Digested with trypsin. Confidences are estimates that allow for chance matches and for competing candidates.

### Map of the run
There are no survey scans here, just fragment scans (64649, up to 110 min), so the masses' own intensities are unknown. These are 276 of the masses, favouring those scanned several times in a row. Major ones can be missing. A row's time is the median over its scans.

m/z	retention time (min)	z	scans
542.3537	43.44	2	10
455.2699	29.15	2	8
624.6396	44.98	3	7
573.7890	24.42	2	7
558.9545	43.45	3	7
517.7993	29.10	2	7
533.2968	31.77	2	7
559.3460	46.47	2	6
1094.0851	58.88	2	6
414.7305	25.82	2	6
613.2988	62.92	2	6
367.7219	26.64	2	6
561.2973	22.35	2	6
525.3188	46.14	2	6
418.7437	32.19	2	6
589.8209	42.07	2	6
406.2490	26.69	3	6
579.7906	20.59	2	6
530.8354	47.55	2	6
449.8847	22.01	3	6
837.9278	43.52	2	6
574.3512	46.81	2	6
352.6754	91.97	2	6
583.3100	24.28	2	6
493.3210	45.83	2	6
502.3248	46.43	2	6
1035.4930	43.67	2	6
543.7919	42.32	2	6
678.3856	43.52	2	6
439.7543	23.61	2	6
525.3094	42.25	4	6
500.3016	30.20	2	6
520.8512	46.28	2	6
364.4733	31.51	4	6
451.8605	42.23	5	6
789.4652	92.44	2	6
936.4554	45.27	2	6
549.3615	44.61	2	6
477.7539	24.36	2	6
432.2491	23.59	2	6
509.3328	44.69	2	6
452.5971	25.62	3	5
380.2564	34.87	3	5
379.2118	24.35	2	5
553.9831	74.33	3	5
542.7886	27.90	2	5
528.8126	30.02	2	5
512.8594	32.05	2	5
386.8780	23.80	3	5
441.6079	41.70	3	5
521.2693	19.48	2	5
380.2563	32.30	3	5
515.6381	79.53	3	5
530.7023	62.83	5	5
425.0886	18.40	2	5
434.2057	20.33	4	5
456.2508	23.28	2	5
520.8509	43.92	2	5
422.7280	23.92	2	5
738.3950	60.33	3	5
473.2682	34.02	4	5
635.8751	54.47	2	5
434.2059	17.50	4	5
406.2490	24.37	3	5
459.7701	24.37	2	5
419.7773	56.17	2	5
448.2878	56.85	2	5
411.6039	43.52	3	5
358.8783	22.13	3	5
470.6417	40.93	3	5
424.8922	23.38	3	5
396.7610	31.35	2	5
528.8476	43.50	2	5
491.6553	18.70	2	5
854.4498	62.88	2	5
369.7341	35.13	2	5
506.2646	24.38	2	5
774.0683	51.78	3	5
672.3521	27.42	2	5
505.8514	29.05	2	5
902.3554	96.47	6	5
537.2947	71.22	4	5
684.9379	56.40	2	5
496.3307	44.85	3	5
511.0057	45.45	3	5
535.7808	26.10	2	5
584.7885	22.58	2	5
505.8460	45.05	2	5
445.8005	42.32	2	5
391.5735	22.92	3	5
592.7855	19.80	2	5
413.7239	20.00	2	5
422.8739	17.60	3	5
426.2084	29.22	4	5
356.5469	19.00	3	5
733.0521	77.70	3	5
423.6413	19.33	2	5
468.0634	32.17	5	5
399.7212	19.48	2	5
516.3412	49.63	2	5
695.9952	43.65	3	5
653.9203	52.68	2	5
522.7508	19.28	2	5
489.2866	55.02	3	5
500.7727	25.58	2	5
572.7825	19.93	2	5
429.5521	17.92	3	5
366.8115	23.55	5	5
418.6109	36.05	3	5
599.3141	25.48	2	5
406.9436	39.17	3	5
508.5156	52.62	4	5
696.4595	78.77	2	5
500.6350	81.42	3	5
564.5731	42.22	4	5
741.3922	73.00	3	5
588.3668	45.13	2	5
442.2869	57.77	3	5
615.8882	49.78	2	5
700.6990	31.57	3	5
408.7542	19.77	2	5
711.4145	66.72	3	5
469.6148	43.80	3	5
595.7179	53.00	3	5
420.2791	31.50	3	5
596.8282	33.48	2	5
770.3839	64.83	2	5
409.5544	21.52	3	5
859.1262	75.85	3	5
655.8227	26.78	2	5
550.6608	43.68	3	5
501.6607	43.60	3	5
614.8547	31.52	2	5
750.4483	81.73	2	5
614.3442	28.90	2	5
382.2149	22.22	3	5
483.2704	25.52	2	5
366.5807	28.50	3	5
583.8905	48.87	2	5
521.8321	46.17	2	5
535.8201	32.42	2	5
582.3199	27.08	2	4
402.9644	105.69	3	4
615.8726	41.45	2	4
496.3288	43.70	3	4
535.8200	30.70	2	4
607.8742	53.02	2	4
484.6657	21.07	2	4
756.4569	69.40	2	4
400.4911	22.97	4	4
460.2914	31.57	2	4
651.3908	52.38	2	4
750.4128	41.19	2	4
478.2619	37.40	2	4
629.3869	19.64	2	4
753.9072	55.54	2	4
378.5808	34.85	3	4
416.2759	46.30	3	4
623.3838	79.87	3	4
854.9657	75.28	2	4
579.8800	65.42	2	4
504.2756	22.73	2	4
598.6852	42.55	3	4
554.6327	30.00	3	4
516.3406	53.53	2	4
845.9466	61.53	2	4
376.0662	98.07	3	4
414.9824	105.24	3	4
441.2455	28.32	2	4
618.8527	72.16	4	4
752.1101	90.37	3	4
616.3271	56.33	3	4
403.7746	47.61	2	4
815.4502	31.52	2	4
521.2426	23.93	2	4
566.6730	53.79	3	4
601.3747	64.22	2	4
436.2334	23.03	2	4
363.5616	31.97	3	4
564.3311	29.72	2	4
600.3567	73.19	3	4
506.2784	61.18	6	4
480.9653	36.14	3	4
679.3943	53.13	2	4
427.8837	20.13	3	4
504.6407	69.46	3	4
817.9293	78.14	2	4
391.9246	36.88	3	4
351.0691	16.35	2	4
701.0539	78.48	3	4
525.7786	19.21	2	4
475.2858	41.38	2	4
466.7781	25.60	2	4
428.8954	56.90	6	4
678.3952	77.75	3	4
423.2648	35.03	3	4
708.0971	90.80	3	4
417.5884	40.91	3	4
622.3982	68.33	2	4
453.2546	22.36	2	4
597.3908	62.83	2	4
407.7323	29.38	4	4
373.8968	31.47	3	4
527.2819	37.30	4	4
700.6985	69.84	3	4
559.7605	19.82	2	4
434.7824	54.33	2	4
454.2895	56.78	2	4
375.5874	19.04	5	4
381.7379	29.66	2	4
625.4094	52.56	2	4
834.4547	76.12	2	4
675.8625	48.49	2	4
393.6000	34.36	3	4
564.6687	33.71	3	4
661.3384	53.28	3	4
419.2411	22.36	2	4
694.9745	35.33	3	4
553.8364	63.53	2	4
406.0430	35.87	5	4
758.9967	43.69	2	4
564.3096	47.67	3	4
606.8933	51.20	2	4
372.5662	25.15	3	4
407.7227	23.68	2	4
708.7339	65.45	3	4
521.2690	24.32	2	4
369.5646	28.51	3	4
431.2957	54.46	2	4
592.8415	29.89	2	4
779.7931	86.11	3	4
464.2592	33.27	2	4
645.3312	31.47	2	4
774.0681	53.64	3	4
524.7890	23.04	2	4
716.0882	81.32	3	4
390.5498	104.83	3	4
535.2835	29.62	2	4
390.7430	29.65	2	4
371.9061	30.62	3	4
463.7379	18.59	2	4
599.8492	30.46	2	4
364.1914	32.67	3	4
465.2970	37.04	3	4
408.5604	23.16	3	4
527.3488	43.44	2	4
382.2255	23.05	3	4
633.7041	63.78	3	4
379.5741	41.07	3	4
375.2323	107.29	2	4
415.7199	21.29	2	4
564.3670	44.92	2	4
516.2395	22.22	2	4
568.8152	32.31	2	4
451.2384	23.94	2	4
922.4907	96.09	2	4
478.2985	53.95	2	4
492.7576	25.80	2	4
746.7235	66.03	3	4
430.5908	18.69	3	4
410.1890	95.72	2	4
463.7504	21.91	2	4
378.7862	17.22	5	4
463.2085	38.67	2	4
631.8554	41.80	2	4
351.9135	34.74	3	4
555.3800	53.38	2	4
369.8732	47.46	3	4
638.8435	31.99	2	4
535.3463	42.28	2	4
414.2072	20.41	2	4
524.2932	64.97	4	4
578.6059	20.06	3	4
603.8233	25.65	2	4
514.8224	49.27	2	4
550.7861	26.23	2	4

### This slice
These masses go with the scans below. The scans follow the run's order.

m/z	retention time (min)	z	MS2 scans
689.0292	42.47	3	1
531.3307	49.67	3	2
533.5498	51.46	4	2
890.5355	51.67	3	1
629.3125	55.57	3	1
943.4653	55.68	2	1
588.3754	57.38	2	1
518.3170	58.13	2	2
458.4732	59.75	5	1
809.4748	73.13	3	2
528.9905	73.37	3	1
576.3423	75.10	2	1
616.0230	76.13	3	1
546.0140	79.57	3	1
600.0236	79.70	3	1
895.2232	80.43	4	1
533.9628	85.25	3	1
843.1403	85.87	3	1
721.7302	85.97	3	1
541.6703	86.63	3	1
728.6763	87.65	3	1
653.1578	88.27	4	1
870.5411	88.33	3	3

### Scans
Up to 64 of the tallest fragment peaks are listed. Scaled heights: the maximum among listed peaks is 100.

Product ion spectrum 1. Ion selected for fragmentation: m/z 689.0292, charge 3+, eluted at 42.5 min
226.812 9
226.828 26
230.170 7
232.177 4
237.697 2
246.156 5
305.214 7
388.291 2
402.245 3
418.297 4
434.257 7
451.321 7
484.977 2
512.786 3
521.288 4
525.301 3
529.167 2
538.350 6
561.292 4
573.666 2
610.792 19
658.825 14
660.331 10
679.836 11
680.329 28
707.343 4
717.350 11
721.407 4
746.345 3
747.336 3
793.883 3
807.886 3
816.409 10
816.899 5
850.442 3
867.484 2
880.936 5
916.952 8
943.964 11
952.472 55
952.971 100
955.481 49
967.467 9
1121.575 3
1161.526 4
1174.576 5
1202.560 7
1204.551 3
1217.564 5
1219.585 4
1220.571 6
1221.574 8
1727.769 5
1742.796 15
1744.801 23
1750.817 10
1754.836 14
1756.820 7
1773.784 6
Fragment annotation:
y1 +K[TMTpro]: 451.321
y2 +S: 538.350
y11(2+): 816.409
b1 +[TMTpro]-E: 434.257
b2 +S: 521.288
b4 +LS: 721.407
b5 +E: 850.442
b7 +RD: 1121.575
b7(2+): 561.292
b9(2+) +YE: 707.343
b11(2+) +NS: 807.886
tag ion: 305.214
Sequence: [TMTpro]-ESLSERDYENSK[TMTpro]
Conf.: probable, 90%

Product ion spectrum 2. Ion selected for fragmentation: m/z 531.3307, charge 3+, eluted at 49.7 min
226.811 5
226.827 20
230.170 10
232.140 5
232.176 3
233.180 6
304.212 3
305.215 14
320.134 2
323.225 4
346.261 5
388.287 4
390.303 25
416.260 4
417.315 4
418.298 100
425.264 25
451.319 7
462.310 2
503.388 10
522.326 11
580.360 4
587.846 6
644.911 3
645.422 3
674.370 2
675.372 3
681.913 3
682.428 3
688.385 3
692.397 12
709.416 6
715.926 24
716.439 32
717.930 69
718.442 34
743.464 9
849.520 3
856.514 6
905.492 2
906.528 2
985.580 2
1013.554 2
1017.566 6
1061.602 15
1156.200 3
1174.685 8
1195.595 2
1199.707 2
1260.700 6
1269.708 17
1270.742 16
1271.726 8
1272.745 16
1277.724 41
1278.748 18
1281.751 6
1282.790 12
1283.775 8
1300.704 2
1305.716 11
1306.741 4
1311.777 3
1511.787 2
Fragment annotation:
y2(2+) +K[TMTpro]R: 304.212
y4 +QN: 849.520
y4(2+): 425.264
y6 +PD: 1061.602
y7 +L: 1174.685
y7(2+): 587.846
b1 +[TMTpro]-I: 418.298
b4 +LPD: 743.464
a1: 390.303
a2: 503.388
tag ion: 305.215
Sequence: [TMTpro]-ILPDQNK[TMTpro]R
Conf.: probable, 90%

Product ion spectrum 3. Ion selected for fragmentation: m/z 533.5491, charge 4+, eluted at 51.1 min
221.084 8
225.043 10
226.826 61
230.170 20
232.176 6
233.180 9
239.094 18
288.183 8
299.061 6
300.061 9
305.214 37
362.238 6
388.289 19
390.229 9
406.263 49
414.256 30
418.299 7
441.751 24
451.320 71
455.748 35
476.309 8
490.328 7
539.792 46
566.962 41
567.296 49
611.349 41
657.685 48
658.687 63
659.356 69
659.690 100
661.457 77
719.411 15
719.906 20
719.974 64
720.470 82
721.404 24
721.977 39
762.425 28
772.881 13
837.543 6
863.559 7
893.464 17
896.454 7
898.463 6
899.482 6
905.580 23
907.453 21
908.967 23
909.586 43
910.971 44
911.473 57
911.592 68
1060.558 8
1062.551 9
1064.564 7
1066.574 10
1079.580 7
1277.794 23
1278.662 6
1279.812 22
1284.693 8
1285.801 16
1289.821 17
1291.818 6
Fragment annotation:
y1 +K[TMTpro]: 451.320
y4(2+) +GYR: 414.256
y8(2+): 611.349
b2(2+) +[TMTpro]-RN: 288.183
b4(2+) +FG: 390.229
b5(2+) +M: 455.748
b7(2+) +PA: 539.792
b4-NH3: 762.425
b5-NH3: 893.464
tag ion: 305.214
Sequence: [TMTpro]-RNFGMPAPEGYRK[TMTpro]
Conf.: secure, 98%

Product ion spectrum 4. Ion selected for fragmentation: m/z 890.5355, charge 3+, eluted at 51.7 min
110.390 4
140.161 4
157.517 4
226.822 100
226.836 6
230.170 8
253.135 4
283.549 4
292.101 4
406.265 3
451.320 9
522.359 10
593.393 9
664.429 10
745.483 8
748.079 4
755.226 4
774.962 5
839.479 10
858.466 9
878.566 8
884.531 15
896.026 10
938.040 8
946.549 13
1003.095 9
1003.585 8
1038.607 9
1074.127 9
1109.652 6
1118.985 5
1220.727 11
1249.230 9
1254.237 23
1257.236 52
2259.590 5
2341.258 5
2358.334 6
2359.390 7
Fragment annotation:
y1 +K[TMTpro]: 451.320
y2 +A: 522.359
y3 +A: 593.393
y4 +A: 664.429
y6 +TI: 878.566
b1 +[TMTpro]-T: 406.265
b9(2+): 774.962
b10(2+) +E: 839.479
b11(2+) +I: 896.026
b12(2+) +T: 946.549
b13(2+) +I: 1003.095
b14(2+) +A: 1038.607
b15(2+) +A: 1074.127
b16(2+) +A: 1109.652
b12-NH3(2+): 938.040
p-NH3(3+): 884.531
Sequence: [TMTpro]-TGRNPQTGK[TMTpro]EITIAAAK[TMTpro] with an M+1 precursor
Conf.: secure, 99%

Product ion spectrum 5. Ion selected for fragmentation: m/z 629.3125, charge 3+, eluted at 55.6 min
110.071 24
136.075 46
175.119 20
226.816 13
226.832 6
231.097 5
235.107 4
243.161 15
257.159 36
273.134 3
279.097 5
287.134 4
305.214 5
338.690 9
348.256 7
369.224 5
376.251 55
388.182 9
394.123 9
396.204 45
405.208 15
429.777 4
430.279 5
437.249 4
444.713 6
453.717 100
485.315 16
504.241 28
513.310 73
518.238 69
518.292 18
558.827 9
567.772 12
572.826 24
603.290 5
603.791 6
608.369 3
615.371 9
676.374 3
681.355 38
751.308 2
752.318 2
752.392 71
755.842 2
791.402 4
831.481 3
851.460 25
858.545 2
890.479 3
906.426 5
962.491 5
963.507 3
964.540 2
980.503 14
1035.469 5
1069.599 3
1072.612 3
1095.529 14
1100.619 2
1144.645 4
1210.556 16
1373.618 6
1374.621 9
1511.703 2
Fragment annotation:
y1 +R: 175.119
y3 +TE: 405.208
y4 +I: 518.292
y5 +Y: 681.355
y6 +A: 752.392
y7 +V: 851.460
y8 +E: 980.503
y9 +D: 1095.529
y10 +D: 1210.556
y11 +Y: 1373.618
y12(2+) +H: 755.842
b1 +[TMTpro]-A: 376.251
b2 +H: 513.310
b2(2+): 257.159
b3 +Y: 676.374
b3(2+): 338.690
b4 +D: 791.402
b4(2+): 396.204
b5 +D: 906.426
b5(2+): 453.717
b6 +E: 1035.469
b6(2+): 518.238
b7(2+) +V: 567.772
b8(2+) +A: 603.290
y2-NH3: 287.134
y3-NH3: 388.182
y8-H2O: 962.491
b5-H2O(2+): 444.713
a1: 348.256
a2: 485.315
internal TE: 231.097
internal AY: 235.107
internal YD: 279.097
internal YDD: 394.123
immonium H: 110.071
immonium Y: 136.075
tag ion: 305.214
b8(2+) 13C: 603.791
y11 13C: 1374.621
Sequence: [TMTpro]-AHYDDEVAYITER
Conf.: secure, 99%

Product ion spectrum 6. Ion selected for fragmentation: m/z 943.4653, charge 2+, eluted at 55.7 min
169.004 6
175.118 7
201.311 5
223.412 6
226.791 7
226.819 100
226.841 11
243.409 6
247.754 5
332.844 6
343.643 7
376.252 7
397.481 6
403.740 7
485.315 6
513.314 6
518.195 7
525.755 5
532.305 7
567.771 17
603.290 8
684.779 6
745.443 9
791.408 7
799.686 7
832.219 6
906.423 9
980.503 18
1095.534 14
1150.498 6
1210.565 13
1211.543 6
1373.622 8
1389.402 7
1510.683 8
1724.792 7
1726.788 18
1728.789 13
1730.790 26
Same neutral mass as scan 5, in a different charge state and at about the same time. The peaks in common include that scan's b5, b7(2+), b8(2+), y1, y8, y9, y10 and y11.
Fragment annotation:
y1 +R: 175.118
y8: 980.503
y9 +D: 1095.534
y10 +D: 1210.565
y11 +Y: 1373.622
y12 +H: 1510.683
b1 +[TMTpro]-A: 376.252
b2 +H: 513.314
b4 +YD: 791.408
b5 +D: 906.423
b7(2+) +EV: 567.771
b8(2+) +A: 603.290
a2: 485.315
Sequence: [TMTpro]-AHYDDEVAYITER
Conf.: secure, 99%

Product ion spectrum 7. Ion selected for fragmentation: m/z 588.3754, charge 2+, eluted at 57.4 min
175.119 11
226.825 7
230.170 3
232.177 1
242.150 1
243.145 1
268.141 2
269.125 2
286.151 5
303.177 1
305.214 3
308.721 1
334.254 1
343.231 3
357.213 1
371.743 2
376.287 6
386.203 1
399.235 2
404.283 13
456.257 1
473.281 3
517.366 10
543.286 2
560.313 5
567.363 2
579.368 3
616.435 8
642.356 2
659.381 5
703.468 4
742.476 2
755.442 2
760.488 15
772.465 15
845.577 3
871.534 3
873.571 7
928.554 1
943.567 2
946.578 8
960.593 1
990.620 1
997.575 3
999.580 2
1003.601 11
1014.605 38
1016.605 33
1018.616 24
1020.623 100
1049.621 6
Fragment annotation:
y1 +R: 175.119
y2 +Q: 303.177
y4 +GL: 473.281
y5 +S: 560.313
y6 +V: 659.381
y7 +I: 772.465
b1 +[TMTpro]-V: 404.283
b2 +I: 517.366
b3 +V: 616.435
b4 +S: 703.468
b5 +G: 760.488
b6 +L: 873.571
y2-NH3: 286.151
y3-NH3: 399.235
y4-NH3: 456.257
y5-NH3: 543.286
y6-NH3: 642.356
y7-NH3: 755.442
b5-H2O: 742.476
a1: 376.287
a6: 845.577
p-H2O(2+): 579.368
internal IVSG: 357.213
internal SGLQ: 386.203
tag ion: 305.214
Sequence: [TMTpro]-VIVSGLQR
Conf.: probable, 95%

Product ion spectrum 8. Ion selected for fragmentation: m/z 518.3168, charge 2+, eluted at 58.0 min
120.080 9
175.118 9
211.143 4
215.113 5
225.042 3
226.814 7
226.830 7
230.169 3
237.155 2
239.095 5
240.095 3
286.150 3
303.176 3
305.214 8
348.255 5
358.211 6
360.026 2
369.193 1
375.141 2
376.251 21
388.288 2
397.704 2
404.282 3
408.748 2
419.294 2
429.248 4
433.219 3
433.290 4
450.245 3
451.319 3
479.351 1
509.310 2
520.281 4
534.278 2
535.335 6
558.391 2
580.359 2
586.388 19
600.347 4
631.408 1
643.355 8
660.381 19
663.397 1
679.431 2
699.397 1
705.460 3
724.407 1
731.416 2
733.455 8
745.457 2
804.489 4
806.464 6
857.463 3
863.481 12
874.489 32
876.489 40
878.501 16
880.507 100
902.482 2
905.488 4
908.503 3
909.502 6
Fragment annotation:
y1 +R: 175.118
y3 +AG: 303.176
y4 +F: 450.245
y6 +PL: 660.381
b1 +[TMTpro]-A: 376.251
b3 +PL: 586.388
b4 +F: 733.455
b5 +A: 804.489
y2-NH3: 215.113
y3-NH3: 286.150
y4-NH3: 433.219
y6-NH3: 643.355
a1: 348.255
a3: 558.391
a4: 705.460
p-H2O(2+): 509.310
internal PLF: 358.211
internal PLFA: 429.248
immonium F: 120.080
tag ion: 305.214
Sequence: [TMTpro]-APLFAGR
Conf.: secure, 98%

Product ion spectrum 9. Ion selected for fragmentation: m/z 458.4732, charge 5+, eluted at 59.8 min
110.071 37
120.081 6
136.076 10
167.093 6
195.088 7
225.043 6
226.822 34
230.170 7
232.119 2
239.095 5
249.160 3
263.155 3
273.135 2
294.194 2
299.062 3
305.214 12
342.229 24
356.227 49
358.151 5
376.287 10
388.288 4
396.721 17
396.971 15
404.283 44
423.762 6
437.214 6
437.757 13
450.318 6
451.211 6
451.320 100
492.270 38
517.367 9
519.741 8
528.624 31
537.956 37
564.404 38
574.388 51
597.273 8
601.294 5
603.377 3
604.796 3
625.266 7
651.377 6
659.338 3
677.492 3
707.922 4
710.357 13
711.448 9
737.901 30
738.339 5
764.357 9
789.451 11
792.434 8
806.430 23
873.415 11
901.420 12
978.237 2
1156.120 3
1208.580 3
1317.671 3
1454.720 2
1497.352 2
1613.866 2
Fragment annotation:
y1 +K[TMTpro]: 451.320
y2 +I: 564.404
y3 +I: 677.492
y8(2+): 651.377
y9(2+) +I: 707.922
y10(2+) +Y: 789.451
b1 +[TMTpro]-V: 404.283
b2 +I: 517.367
b3 +G: 574.388
b4 +H: 711.448
b4(2+): 356.227
b5(2+) +Y: 437.757
b10(2+): 737.901
b10(3+): 492.270
b11(2+) +H: 806.430
b11(3+): 537.956
a1: 376.287
internal GH-CO: 167.093
internal GH: 195.088
internal GHY: 358.151
immonium H: 110.071
immonium Y: 136.076
tag ion: 305.214
Sequence: [TMTpro]-VIGHYITDRDHIIK[TMTpro]
Conf.: secure, 99%

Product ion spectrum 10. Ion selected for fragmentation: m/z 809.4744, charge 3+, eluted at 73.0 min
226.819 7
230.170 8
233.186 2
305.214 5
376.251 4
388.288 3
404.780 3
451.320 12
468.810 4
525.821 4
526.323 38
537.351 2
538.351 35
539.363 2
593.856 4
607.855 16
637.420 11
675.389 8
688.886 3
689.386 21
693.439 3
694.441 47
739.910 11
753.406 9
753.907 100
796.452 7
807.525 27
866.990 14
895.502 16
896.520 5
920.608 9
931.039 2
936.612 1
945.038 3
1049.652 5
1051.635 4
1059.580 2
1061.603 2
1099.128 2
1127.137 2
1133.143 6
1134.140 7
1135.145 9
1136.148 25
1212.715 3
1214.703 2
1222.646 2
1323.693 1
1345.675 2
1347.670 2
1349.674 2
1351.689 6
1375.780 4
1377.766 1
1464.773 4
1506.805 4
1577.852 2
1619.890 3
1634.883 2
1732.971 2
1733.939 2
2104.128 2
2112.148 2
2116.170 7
Fragment annotation:
y1 +K[TMTpro]: 451.320
y2 +S: 538.351
y3 +V: 637.420
y4 +G: 694.441
y5 +L: 807.525
y6 +I: 920.608
y7 +E: 1049.652
y8 +Y: 1212.715
y9 +Y: 1375.780
b1 +[TMTpro]-A: 376.251
b2(2+) +K[TMTpro]: 404.780
b3 +Q: 936.612
b3(2+): 468.810
b4 +D: 1051.635
b4(2+): 526.323
b5 +Y: 1214.703
b5(2+): 607.855
b6 +Y: 1377.766
b6(2+): 689.386
b7 +E: 1506.805
b7(2+): 753.907
b8 +I: 1619.890
b9 +L: 1732.971
b9(2+): 866.990
b10(2+) +G: 895.502
b11(2+) +V: 945.038
tag ion: 305.214
Sequence: [TMTpro]-AK[TMTpro]QDYYEILGVSK[TMTpro]
Conf.: secure, 99%

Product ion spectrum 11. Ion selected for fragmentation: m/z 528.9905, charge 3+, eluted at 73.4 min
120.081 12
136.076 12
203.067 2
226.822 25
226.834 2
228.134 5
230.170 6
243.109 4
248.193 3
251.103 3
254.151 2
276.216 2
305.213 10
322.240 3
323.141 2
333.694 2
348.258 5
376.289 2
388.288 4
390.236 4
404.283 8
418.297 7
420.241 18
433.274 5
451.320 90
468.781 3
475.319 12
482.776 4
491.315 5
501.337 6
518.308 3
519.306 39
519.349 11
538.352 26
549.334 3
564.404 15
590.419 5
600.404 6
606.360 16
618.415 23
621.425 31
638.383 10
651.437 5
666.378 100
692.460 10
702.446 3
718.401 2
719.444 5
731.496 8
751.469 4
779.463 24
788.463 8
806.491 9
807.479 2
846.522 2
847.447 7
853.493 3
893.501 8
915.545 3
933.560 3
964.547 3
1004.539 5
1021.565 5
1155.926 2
Fragment annotation:
y1 +K[TMTpro]: 451.320
y2 +I: 564.404
y3 +G: 621.425
y4 +A: 692.460
b1 +[TMTpro]-D: 420.241
b2 +V: 519.306
b3 +F: 666.378
b4 +I: 779.463
b5 +N: 893.501
b6 +A: 964.547
b7 +G: 1021.565
b7-NH3: 1004.539
a2: 491.315
a3: 638.383
a4: 751.469
internal IN: 228.134
internal NAG: 243.109
immonium F: 120.081
tag ion: 305.213
Sequence: [TMTpro]-DVFINAGIK[TMTpro]
Conf.: secure, 99%
Looks chimeric with: [TMTpro]-LTVLDSLSK[TMTpro], charge 3, m/z 528.67; its peaks: b2 519.349, y2 538.352, b3 618.415, y3 651.437, b4 731.496, b5 846.522, y5 853.493, b6 933.560

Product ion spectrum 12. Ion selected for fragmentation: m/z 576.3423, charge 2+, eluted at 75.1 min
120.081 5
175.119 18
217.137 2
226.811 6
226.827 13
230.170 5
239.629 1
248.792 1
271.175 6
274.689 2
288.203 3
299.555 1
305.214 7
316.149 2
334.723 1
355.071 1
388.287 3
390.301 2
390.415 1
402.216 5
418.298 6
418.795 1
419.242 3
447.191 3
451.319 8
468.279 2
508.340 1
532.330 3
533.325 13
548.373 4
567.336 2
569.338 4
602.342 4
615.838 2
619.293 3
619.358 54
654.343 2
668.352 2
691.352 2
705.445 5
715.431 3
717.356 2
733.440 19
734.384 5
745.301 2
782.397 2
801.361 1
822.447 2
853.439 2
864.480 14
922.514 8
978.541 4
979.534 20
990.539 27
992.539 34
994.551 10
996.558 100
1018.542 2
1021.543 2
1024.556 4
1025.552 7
Fragment annotation:
y1 +R: 175.119
y2 +L: 288.203
y3 +M: 419.242
y4 +L: 532.330
y5 +S: 619.358
y6 +D: 734.384
b1 +[TMTpro]-L: 418.298
b2 +D: 533.325
b4 +SL: 733.440
b5 +M: 864.480
y2-NH3: 271.175
y3-NH3: 402.216
y6-NH3: 717.356
b3-H2O: 602.342
b4-H2O: 715.431
a1: 390.301
a4: 705.445
p-H2O(2+): 567.336
internal DSL: 316.149
internal DSLM: 447.191
tag ion: 305.214
Sequence: [TMTpro]-LDSLMLR
Conf.: secure, 99%

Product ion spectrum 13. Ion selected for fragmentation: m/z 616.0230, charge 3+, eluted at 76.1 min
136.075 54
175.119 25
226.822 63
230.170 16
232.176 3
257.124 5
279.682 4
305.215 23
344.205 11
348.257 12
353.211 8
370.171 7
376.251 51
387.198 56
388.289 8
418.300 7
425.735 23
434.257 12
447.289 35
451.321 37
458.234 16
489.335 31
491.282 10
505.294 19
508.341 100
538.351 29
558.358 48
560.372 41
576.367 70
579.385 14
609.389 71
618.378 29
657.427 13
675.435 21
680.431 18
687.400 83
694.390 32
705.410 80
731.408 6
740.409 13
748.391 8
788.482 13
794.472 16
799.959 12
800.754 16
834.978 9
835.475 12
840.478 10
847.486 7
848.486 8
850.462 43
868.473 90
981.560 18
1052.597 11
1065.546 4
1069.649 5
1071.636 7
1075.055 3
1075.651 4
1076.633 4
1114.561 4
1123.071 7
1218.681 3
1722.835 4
Fragment annotation:
y1 +K[TMTpro]: 451.321
y2 +G: 508.341
y3 +T: 609.389
y4 +A: 680.431
y5 +N: 794.472
b1 +[TMTpro]-E: 434.257
b2 +A: 505.294
b3 +L: 618.378
b4 +S: 705.410
b5 +Y: 868.473
b6 +L: 981.560
b7 +A: 1052.597
y6-NH3: 848.486
b4-H2O: 687.400
b5-H2O: 850.462
a5: 840.478
internal ANA: 257.124
immonium Y: 136.075
tag ion: 305.215
Sequence: [TMTpro]-EALSYLANATGK[TMTpro]
Conf.: secure, 99%

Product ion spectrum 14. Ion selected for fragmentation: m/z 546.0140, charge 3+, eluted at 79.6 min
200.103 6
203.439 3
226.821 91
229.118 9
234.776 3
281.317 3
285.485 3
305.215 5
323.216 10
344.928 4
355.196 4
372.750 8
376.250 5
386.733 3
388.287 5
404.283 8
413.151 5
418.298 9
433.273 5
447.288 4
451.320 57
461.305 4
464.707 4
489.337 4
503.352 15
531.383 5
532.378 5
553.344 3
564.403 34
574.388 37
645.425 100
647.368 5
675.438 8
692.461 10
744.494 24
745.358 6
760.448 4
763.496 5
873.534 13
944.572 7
Fragment annotation:
y1 +K[TMTpro]: 451.320
y2 +L: 564.403
y3 +Q: 692.461
y4 +A: 763.496
b1 +[TMTpro]-V: 404.283
b2 +V: 503.352
b3 +A: 574.388
b4 +A: 645.425
b5 +V: 744.494
b6 +E: 873.534
b7 +A: 944.572
y3-NH3: 675.438
internal AQ: 200.103
internal VE: 229.118
tag ion: 305.215
Sequence: [TMTpro]-VVAAVEAQLK[TMTpro]
Conf.: secure, 99%

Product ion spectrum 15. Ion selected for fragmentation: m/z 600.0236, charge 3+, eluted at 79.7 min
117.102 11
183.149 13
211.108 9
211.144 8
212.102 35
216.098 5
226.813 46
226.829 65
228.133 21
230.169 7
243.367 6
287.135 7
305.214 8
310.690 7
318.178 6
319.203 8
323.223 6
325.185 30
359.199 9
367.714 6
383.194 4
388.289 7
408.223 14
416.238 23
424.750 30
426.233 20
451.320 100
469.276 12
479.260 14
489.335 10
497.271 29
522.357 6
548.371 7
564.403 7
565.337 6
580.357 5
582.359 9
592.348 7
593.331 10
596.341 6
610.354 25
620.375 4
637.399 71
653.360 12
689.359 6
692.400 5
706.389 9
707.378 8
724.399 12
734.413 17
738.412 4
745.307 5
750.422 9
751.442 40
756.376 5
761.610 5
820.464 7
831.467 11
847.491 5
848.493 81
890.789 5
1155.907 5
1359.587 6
Fragment annotation:
y1 +K[TMTpro]: 451.320
y2 +W: 637.399
y2(2+): 319.203
y3 +N: 751.442
y4 +P: 848.493
y4(2+): 424.750
b2 +VQ: 228.133
b3 +P: 325.185
b6 +INT: 653.360
b7 +A: 724.399
y2-NH3: 620.375
y2-NH3(2+): 310.690
y3-NH3: 734.413
y3-NH3(2+): 367.714
y4-NH3: 831.467
y4-NH3(2+): 416.238
b2-NH3: 211.108
b7-H2O: 706.389
b7-NH3: 707.378
internal PI-CO: 183.149
internal PI: 211.144
internal PN: 212.102
internal NT: 216.098
internal NTA: 287.135
internal PINT: 426.233
internal PINTA: 497.271
internal PINTAL: 610.354
tag ion: 305.214
Sequence: VQPINTALIPNWK[TMTpro]
Conf.: secure, 99%

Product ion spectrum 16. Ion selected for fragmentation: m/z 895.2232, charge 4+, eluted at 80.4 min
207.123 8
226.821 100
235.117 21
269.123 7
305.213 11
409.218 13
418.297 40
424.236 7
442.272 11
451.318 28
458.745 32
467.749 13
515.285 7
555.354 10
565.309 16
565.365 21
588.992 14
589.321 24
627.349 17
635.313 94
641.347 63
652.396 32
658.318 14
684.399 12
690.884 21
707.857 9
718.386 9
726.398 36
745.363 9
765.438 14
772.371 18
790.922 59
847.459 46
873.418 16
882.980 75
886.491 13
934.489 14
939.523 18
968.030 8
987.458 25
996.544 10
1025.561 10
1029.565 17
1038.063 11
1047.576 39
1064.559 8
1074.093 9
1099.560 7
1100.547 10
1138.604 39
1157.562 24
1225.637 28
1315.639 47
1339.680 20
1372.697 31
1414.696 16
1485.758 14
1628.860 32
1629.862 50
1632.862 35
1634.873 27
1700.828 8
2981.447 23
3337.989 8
Fragment annotation:
y3 +YAR: 409.218
y5 +PE: 635.313
y6 +H: 772.371
y7 +T: 873.418
y8 +N: 987.458
y9 +L: 1100.547
y10 +G: 1157.562
y12 +GT: 1315.639
y12(2+): 658.318
y13 +V: 1414.696
y13(2+): 707.857
y17: 1700.828
y22(2+): 1099.560
b1 +[TMTpro]-H: 442.272
b2 +I: 555.354
b3 +E: 684.399
b4 +Y: 847.459
b4(2+): 424.236
b5 +S: 934.489
b5(2+): 467.749
b6 +L: 1047.576
b8(2+) +PH: 641.347
b9(2+) +V: 690.884
b10(2+) +A: 726.398
b11(2+) +E: 790.922
b12(3+) +L: 565.309
b13(2+) +A: 882.980
b13(3+): 588.992
b14(2+) +L: 939.523
b15(2+) +G: 968.030
b16(2+) +G: 996.544
b5-H2O(2+): 458.745
b6-H2O: 1029.565
b6-H2O(2+): 515.285
b17-H2O(2+): 1038.063
internal PH-CO: 207.123
internal PH: 235.117
tag ion: 305.213
b13(3+) 13C: 589.321
Sequence: [TMTpro]-HIEYSLPHVAELALGGTAVGTGLNTHPEYAR
Conf.: secure, 99%

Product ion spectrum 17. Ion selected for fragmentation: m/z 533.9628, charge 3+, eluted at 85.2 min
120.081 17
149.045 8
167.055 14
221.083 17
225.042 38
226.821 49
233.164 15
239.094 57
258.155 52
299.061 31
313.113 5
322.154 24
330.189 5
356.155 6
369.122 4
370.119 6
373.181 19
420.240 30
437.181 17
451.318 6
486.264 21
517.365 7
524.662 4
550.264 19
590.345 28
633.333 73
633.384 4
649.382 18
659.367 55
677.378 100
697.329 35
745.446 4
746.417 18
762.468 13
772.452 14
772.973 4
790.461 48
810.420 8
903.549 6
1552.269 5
Fragment annotation:
y2 +M[Oxidation]R: 322.154
y3 +D: 437.181
y4 +I: 550.264
y5 +F: 697.329
y6 +I: 810.420
b1 +[TMTpro]-D: 420.240
b3 +LG: 590.345
b4 +S: 677.378
b5 +L: 790.461
b6 +I: 903.549
y2-CH4SO: 258.155
y3-CH4SO: 373.181
y4-CH4SO: 486.264
y5-CH4SO: 633.333
y6-CH4SO: 746.417
b4-H2O: 659.367
b5-H2O: 772.452
a4: 649.382
a5: 762.468
immonium F: 120.081
Sequence: [TMTpro]-DLGSLIFIDM[Oxidation]R
Conf.: secure, 99%

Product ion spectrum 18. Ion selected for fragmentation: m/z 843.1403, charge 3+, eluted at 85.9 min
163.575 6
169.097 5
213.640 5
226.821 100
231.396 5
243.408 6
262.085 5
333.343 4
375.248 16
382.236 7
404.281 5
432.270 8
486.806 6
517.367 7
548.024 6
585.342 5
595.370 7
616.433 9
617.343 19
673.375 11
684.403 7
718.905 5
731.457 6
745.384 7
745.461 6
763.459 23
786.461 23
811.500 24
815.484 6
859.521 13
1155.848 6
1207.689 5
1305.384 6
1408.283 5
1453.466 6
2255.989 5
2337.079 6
Fragment annotation:
y3 +SGK[TMTpro]: 595.370
y5 +PA: 763.459
y5(2+): 382.236
b1 +[TMTpro]-V: 404.281
b2 +I: 517.367
b3 +V: 616.433
b4 +D: 731.457
b5 +Q: 859.521
y5-H2O: 745.461
Sequence: [TMTpro]-VIVDQINM[Oxidation]VDGFLPASGK[TMTpro]
Conf.: probable, 90%

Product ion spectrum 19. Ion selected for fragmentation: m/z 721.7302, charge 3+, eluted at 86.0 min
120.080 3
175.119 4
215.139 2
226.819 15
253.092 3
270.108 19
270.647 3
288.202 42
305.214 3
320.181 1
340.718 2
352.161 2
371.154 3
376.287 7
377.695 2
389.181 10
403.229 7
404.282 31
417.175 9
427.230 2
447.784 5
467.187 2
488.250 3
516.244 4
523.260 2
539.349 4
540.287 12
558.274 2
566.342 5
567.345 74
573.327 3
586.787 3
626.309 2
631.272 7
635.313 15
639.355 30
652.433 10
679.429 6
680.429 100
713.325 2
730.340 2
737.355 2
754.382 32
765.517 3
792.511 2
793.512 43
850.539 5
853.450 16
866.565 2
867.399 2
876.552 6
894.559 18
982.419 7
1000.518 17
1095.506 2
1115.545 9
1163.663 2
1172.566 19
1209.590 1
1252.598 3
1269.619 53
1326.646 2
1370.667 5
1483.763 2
Fragment annotation:
y1 +R: 175.119
y2 +L: 288.202
y3 +D: 403.229
y4 +H: 540.287
y4(2+): 270.647
y5 +V: 639.355
y5(2+): 320.181
y6 +D: 754.382
y6(2+): 377.695
y7 +V: 853.450
y7(2+): 427.230
y8 +F: 1000.518
y9 +D: 1115.545
y9(2+): 558.274
y10 +G: 1172.566
y10(2+): 586.787
y11 +P: 1269.619
y11(2+): 635.313
y12 +T: 1370.667
y13 +L: 1483.763
b1 +[TMTpro]-V: 404.282
b2 +Y: 567.345
b3 +I: 680.429
b4 +L: 793.512
b5 +T: 894.559
b8 +PGD: 1163.663
y4-NH3: 523.260
y6-NH3: 737.355
y11-NH3: 1252.598
y11-H2O(2+): 626.309
b5-H2O: 876.552
a1: 376.287
a2: 539.349
a3: 652.433
a4: 765.517
a5: 866.565
internal LT: 215.139
internal HD: 253.092
internal PGD: 270.108
internal DVH: 352.161
internal TPGD: 371.154
internal PGDF: 417.175
internal DVHD: 467.187
internal PGDFV: 516.244
internal PGDFVD: 631.272
immonium F: 120.080
tag ion: 305.214
Sequence: [TMTpro]-VYILTPGDFVDVHDLR
Conf.: secure, 99%

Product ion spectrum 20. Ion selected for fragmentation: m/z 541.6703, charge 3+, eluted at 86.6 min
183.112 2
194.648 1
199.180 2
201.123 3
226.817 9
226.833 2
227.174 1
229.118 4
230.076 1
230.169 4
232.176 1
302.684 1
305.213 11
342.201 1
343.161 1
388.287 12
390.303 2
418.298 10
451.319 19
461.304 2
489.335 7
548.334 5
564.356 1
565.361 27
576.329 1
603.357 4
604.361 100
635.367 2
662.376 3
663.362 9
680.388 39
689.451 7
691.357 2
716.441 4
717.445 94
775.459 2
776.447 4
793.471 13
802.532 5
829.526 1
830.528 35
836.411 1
Fragment annotation:
y1 +K[TMTpro]: 451.319
y2 +N: 565.361
y3 +D: 680.388
y4 +L: 793.471
y8(2+): 603.357
b1 +[TMTpro]-L: 418.298
b2 +A: 489.335
b3 +D: 604.361
b4 +L: 717.445
b5 +L: 830.528
y2-NH3: 548.334
y3-H2O: 662.376
y3-NH3: 663.362
y4-H2O: 775.459
y4-NH3: 776.447
a1: 390.303
a4: 689.451
a5: 802.532
internal LL-CO: 199.180
internal DL-CO: 201.123
internal LL: 227.174
internal DL: 229.118
internal DN: 230.076
internal DLL: 342.201
internal LDN: 343.161
tag ion: 305.213
Sequence: [TMTpro]-LADLLLDNK[TMTpro]
Conf.: secure, 99%

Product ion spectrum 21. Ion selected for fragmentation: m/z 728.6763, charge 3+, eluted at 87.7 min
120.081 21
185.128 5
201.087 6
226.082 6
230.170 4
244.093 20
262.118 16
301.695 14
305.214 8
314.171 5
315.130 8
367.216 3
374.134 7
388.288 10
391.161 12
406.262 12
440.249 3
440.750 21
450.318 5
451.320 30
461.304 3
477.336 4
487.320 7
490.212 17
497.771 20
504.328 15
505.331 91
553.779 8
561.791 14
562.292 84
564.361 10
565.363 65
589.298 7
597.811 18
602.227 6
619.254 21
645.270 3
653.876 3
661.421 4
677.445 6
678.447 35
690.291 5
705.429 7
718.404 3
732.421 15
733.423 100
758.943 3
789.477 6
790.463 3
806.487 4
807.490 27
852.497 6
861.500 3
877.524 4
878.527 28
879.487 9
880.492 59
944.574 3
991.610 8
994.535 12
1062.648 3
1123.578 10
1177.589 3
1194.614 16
Fragment annotation: no ion series assigned
Sequence: unassigned
Several fragments fit a peptide of similar m/z: [TMTpro]-TVPMFNEALAELNK[TMTpro], charge 3, m/z 729.08; its peaks: y1 451.320, b2 505.331, y2 565.363, y3 678.447, b4 733.423, y4 807.490, y5 878.527, b5 880.492, y6 991.610, b6 994.535, y7 1062.648, b7 1123.578, b8 1194.614

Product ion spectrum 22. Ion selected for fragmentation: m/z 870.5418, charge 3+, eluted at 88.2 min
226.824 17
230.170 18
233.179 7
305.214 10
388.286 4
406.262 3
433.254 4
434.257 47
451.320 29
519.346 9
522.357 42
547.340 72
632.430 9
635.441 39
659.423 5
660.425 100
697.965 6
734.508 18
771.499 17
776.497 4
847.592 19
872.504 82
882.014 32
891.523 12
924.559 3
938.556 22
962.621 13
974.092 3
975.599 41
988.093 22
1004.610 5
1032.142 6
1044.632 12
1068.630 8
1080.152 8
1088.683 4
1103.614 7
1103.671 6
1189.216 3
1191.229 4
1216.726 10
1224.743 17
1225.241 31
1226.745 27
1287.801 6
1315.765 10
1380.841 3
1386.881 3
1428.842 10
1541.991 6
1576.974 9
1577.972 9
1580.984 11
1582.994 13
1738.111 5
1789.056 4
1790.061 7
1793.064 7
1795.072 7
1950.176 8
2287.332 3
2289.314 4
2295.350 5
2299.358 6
Fragment annotation:
y1 +K[TMTpro]: 451.320
y2 +A: 522.357
y3 +I: 635.441
y4 +V: 734.508
y5 +L: 847.592
y6 +D: 962.621
y7(2+) +K[TMTpro]: 697.965
y8 +F: 1541.991
y8(2+): 771.499
y10 +PV: 1738.111
y12 +PD: 1950.176
y12(2+): 975.599
y13(2+) +I: 1032.142
y14(2+) +I: 1088.683
b1 +[TMTpro]-E: 434.257
b2 +I: 547.340
b3 +I: 660.425
b5 +PD: 872.504
b7 +PV: 1068.630
b10(2+) +FK[TMTpro]D: 882.014
b11(2+) +L: 938.556
b12(2+) +V: 988.093
b13(2+) +I: 1044.632
b14(2+) +A: 1080.152
a1: 406.262
a2: 519.346
a3: 632.430
internal PVFK[TMTpro]: 776.497
internal PVFK[TMTpro]D: 891.523
internal PVFK[TMTpro]DL: 1004.610
tag ion: 305.214
Sequence: [TMTpro]-EIIPDPVFK[TMTpro]DLVIAK[TMTpro]
Conf.: secure, 99%

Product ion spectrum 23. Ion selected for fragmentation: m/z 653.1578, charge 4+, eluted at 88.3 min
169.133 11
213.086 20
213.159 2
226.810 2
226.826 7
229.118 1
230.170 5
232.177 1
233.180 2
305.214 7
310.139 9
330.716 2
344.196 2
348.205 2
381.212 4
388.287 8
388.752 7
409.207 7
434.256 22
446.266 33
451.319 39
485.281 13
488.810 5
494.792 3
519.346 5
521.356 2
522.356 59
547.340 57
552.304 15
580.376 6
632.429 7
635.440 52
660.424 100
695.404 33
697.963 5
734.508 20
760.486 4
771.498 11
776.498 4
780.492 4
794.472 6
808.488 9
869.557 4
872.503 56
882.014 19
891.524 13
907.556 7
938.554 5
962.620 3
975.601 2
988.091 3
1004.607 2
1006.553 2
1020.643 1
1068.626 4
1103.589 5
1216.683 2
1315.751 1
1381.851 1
The same neutral mass as scan 22, in a different charge state and at about the same time. Recurring here: scan 22's y1, y2, y3, y4, y6, y7(2+), y8(2+) and y12(2+).
Fragment annotation:
y1 +K[TMTpro]: 451.319
y2 +A: 522.356
y3 +I: 635.440
y4 +V: 734.508
y6 +DL: 962.620
y7(2+) +K[TMTpro]: 697.963
y8(2+) +F: 771.498
y10(2+) +PV: 869.557
y12(2+) +PD: 975.601
b1 +[TMTpro]-E: 434.256
b2 +I: 547.340
b3 +I: 660.424
b5 +PD: 872.503
b7 +PV: 1068.626
b10(2+) +FK[TMTpro]D: 882.014
b11(2+) +L: 938.554
b12(2+) +V: 988.091
a2: 519.346
a3: 632.429
internal PD: 213.086
internal LV: 213.159
internal DL: 229.118
internal PDP: 310.139
internal PVF: 344.196
internal PDPV: 409.207
internal FK[TMTpro]: 580.376
internal FK[TMTpro]D: 695.404
internal K[TMTpro]DLV: 760.486
internal PVFK[TMTpro]: 776.498
internal VFK[TMTpro]D: 794.472
internal FK[TMTpro]DL: 808.488
internal PVFK[TMTpro]D: 891.524
internal PVFK[TMTpro]DL: 1004.607
tag ion: 305.214
Sequence: [TMTpro]-EIIPDPVFK[TMTpro]DLVIAK[TMTpro]
Conf.: secure, 99%

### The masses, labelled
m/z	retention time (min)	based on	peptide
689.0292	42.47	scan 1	[TMTpro]-ESLSERDYENSK[TMTpro]
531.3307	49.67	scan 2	[TMTpro]-ILPDQNK[TMTpro]R
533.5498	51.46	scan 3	[TMTpro]-RNFGMPAPEGYRK[TMTpro]
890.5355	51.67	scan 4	[TMTpro]-TGRNPQTGK[TMTpro]EITIAAAK[TMTpro] with an M+1 precursor
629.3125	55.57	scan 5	[TMTpro]-AHYDDEVAYITER
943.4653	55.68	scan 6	[TMTpro]-AHYDDEVAYITER
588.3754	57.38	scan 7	[TMTpro]-VIVSGLQR
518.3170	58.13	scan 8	[TMTpro]-APLFAGR
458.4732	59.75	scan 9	[TMTpro]-VIGHYITDRDHIIK[TMTpro]
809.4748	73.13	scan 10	[TMTpro]-AK[TMTpro]QDYYEILGVSK[TMTpro]
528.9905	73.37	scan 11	[TMTpro]-DVFINAGIK[TMTpro]
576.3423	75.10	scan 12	[TMTpro]-LDSLMLR
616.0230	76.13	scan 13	[TMTpro]-EALSYLANATGK[TMTpro]
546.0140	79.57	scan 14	[TMTpro]-VVAAVEAQLK[TMTpro]
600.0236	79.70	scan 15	VQPINTALIPNWK[TMTpro]
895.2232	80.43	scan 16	[TMTpro]-HIEYSLPHVAELALGGTAVGTGLNTHPEYAR
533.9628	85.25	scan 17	[TMTpro]-DLGSLIFIDM[Oxidation]R
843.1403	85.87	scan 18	[TMTpro]-VIVDQINM[Oxidation]VDGFLPASGK[TMTpro]
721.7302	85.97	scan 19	[TMTpro]-VYILTPGDFVDVHDLR
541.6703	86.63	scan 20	[TMTpro]-LADLLLDNK[TMTpro]
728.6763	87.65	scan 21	no label
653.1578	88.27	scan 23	[TMTpro]-EIIPDPVFK[TMTpro]DLVIAK[TMTpro]
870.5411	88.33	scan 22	[TMTpro]-EIIPDPVFK[TMTpro]DLVIAK[TMTpro]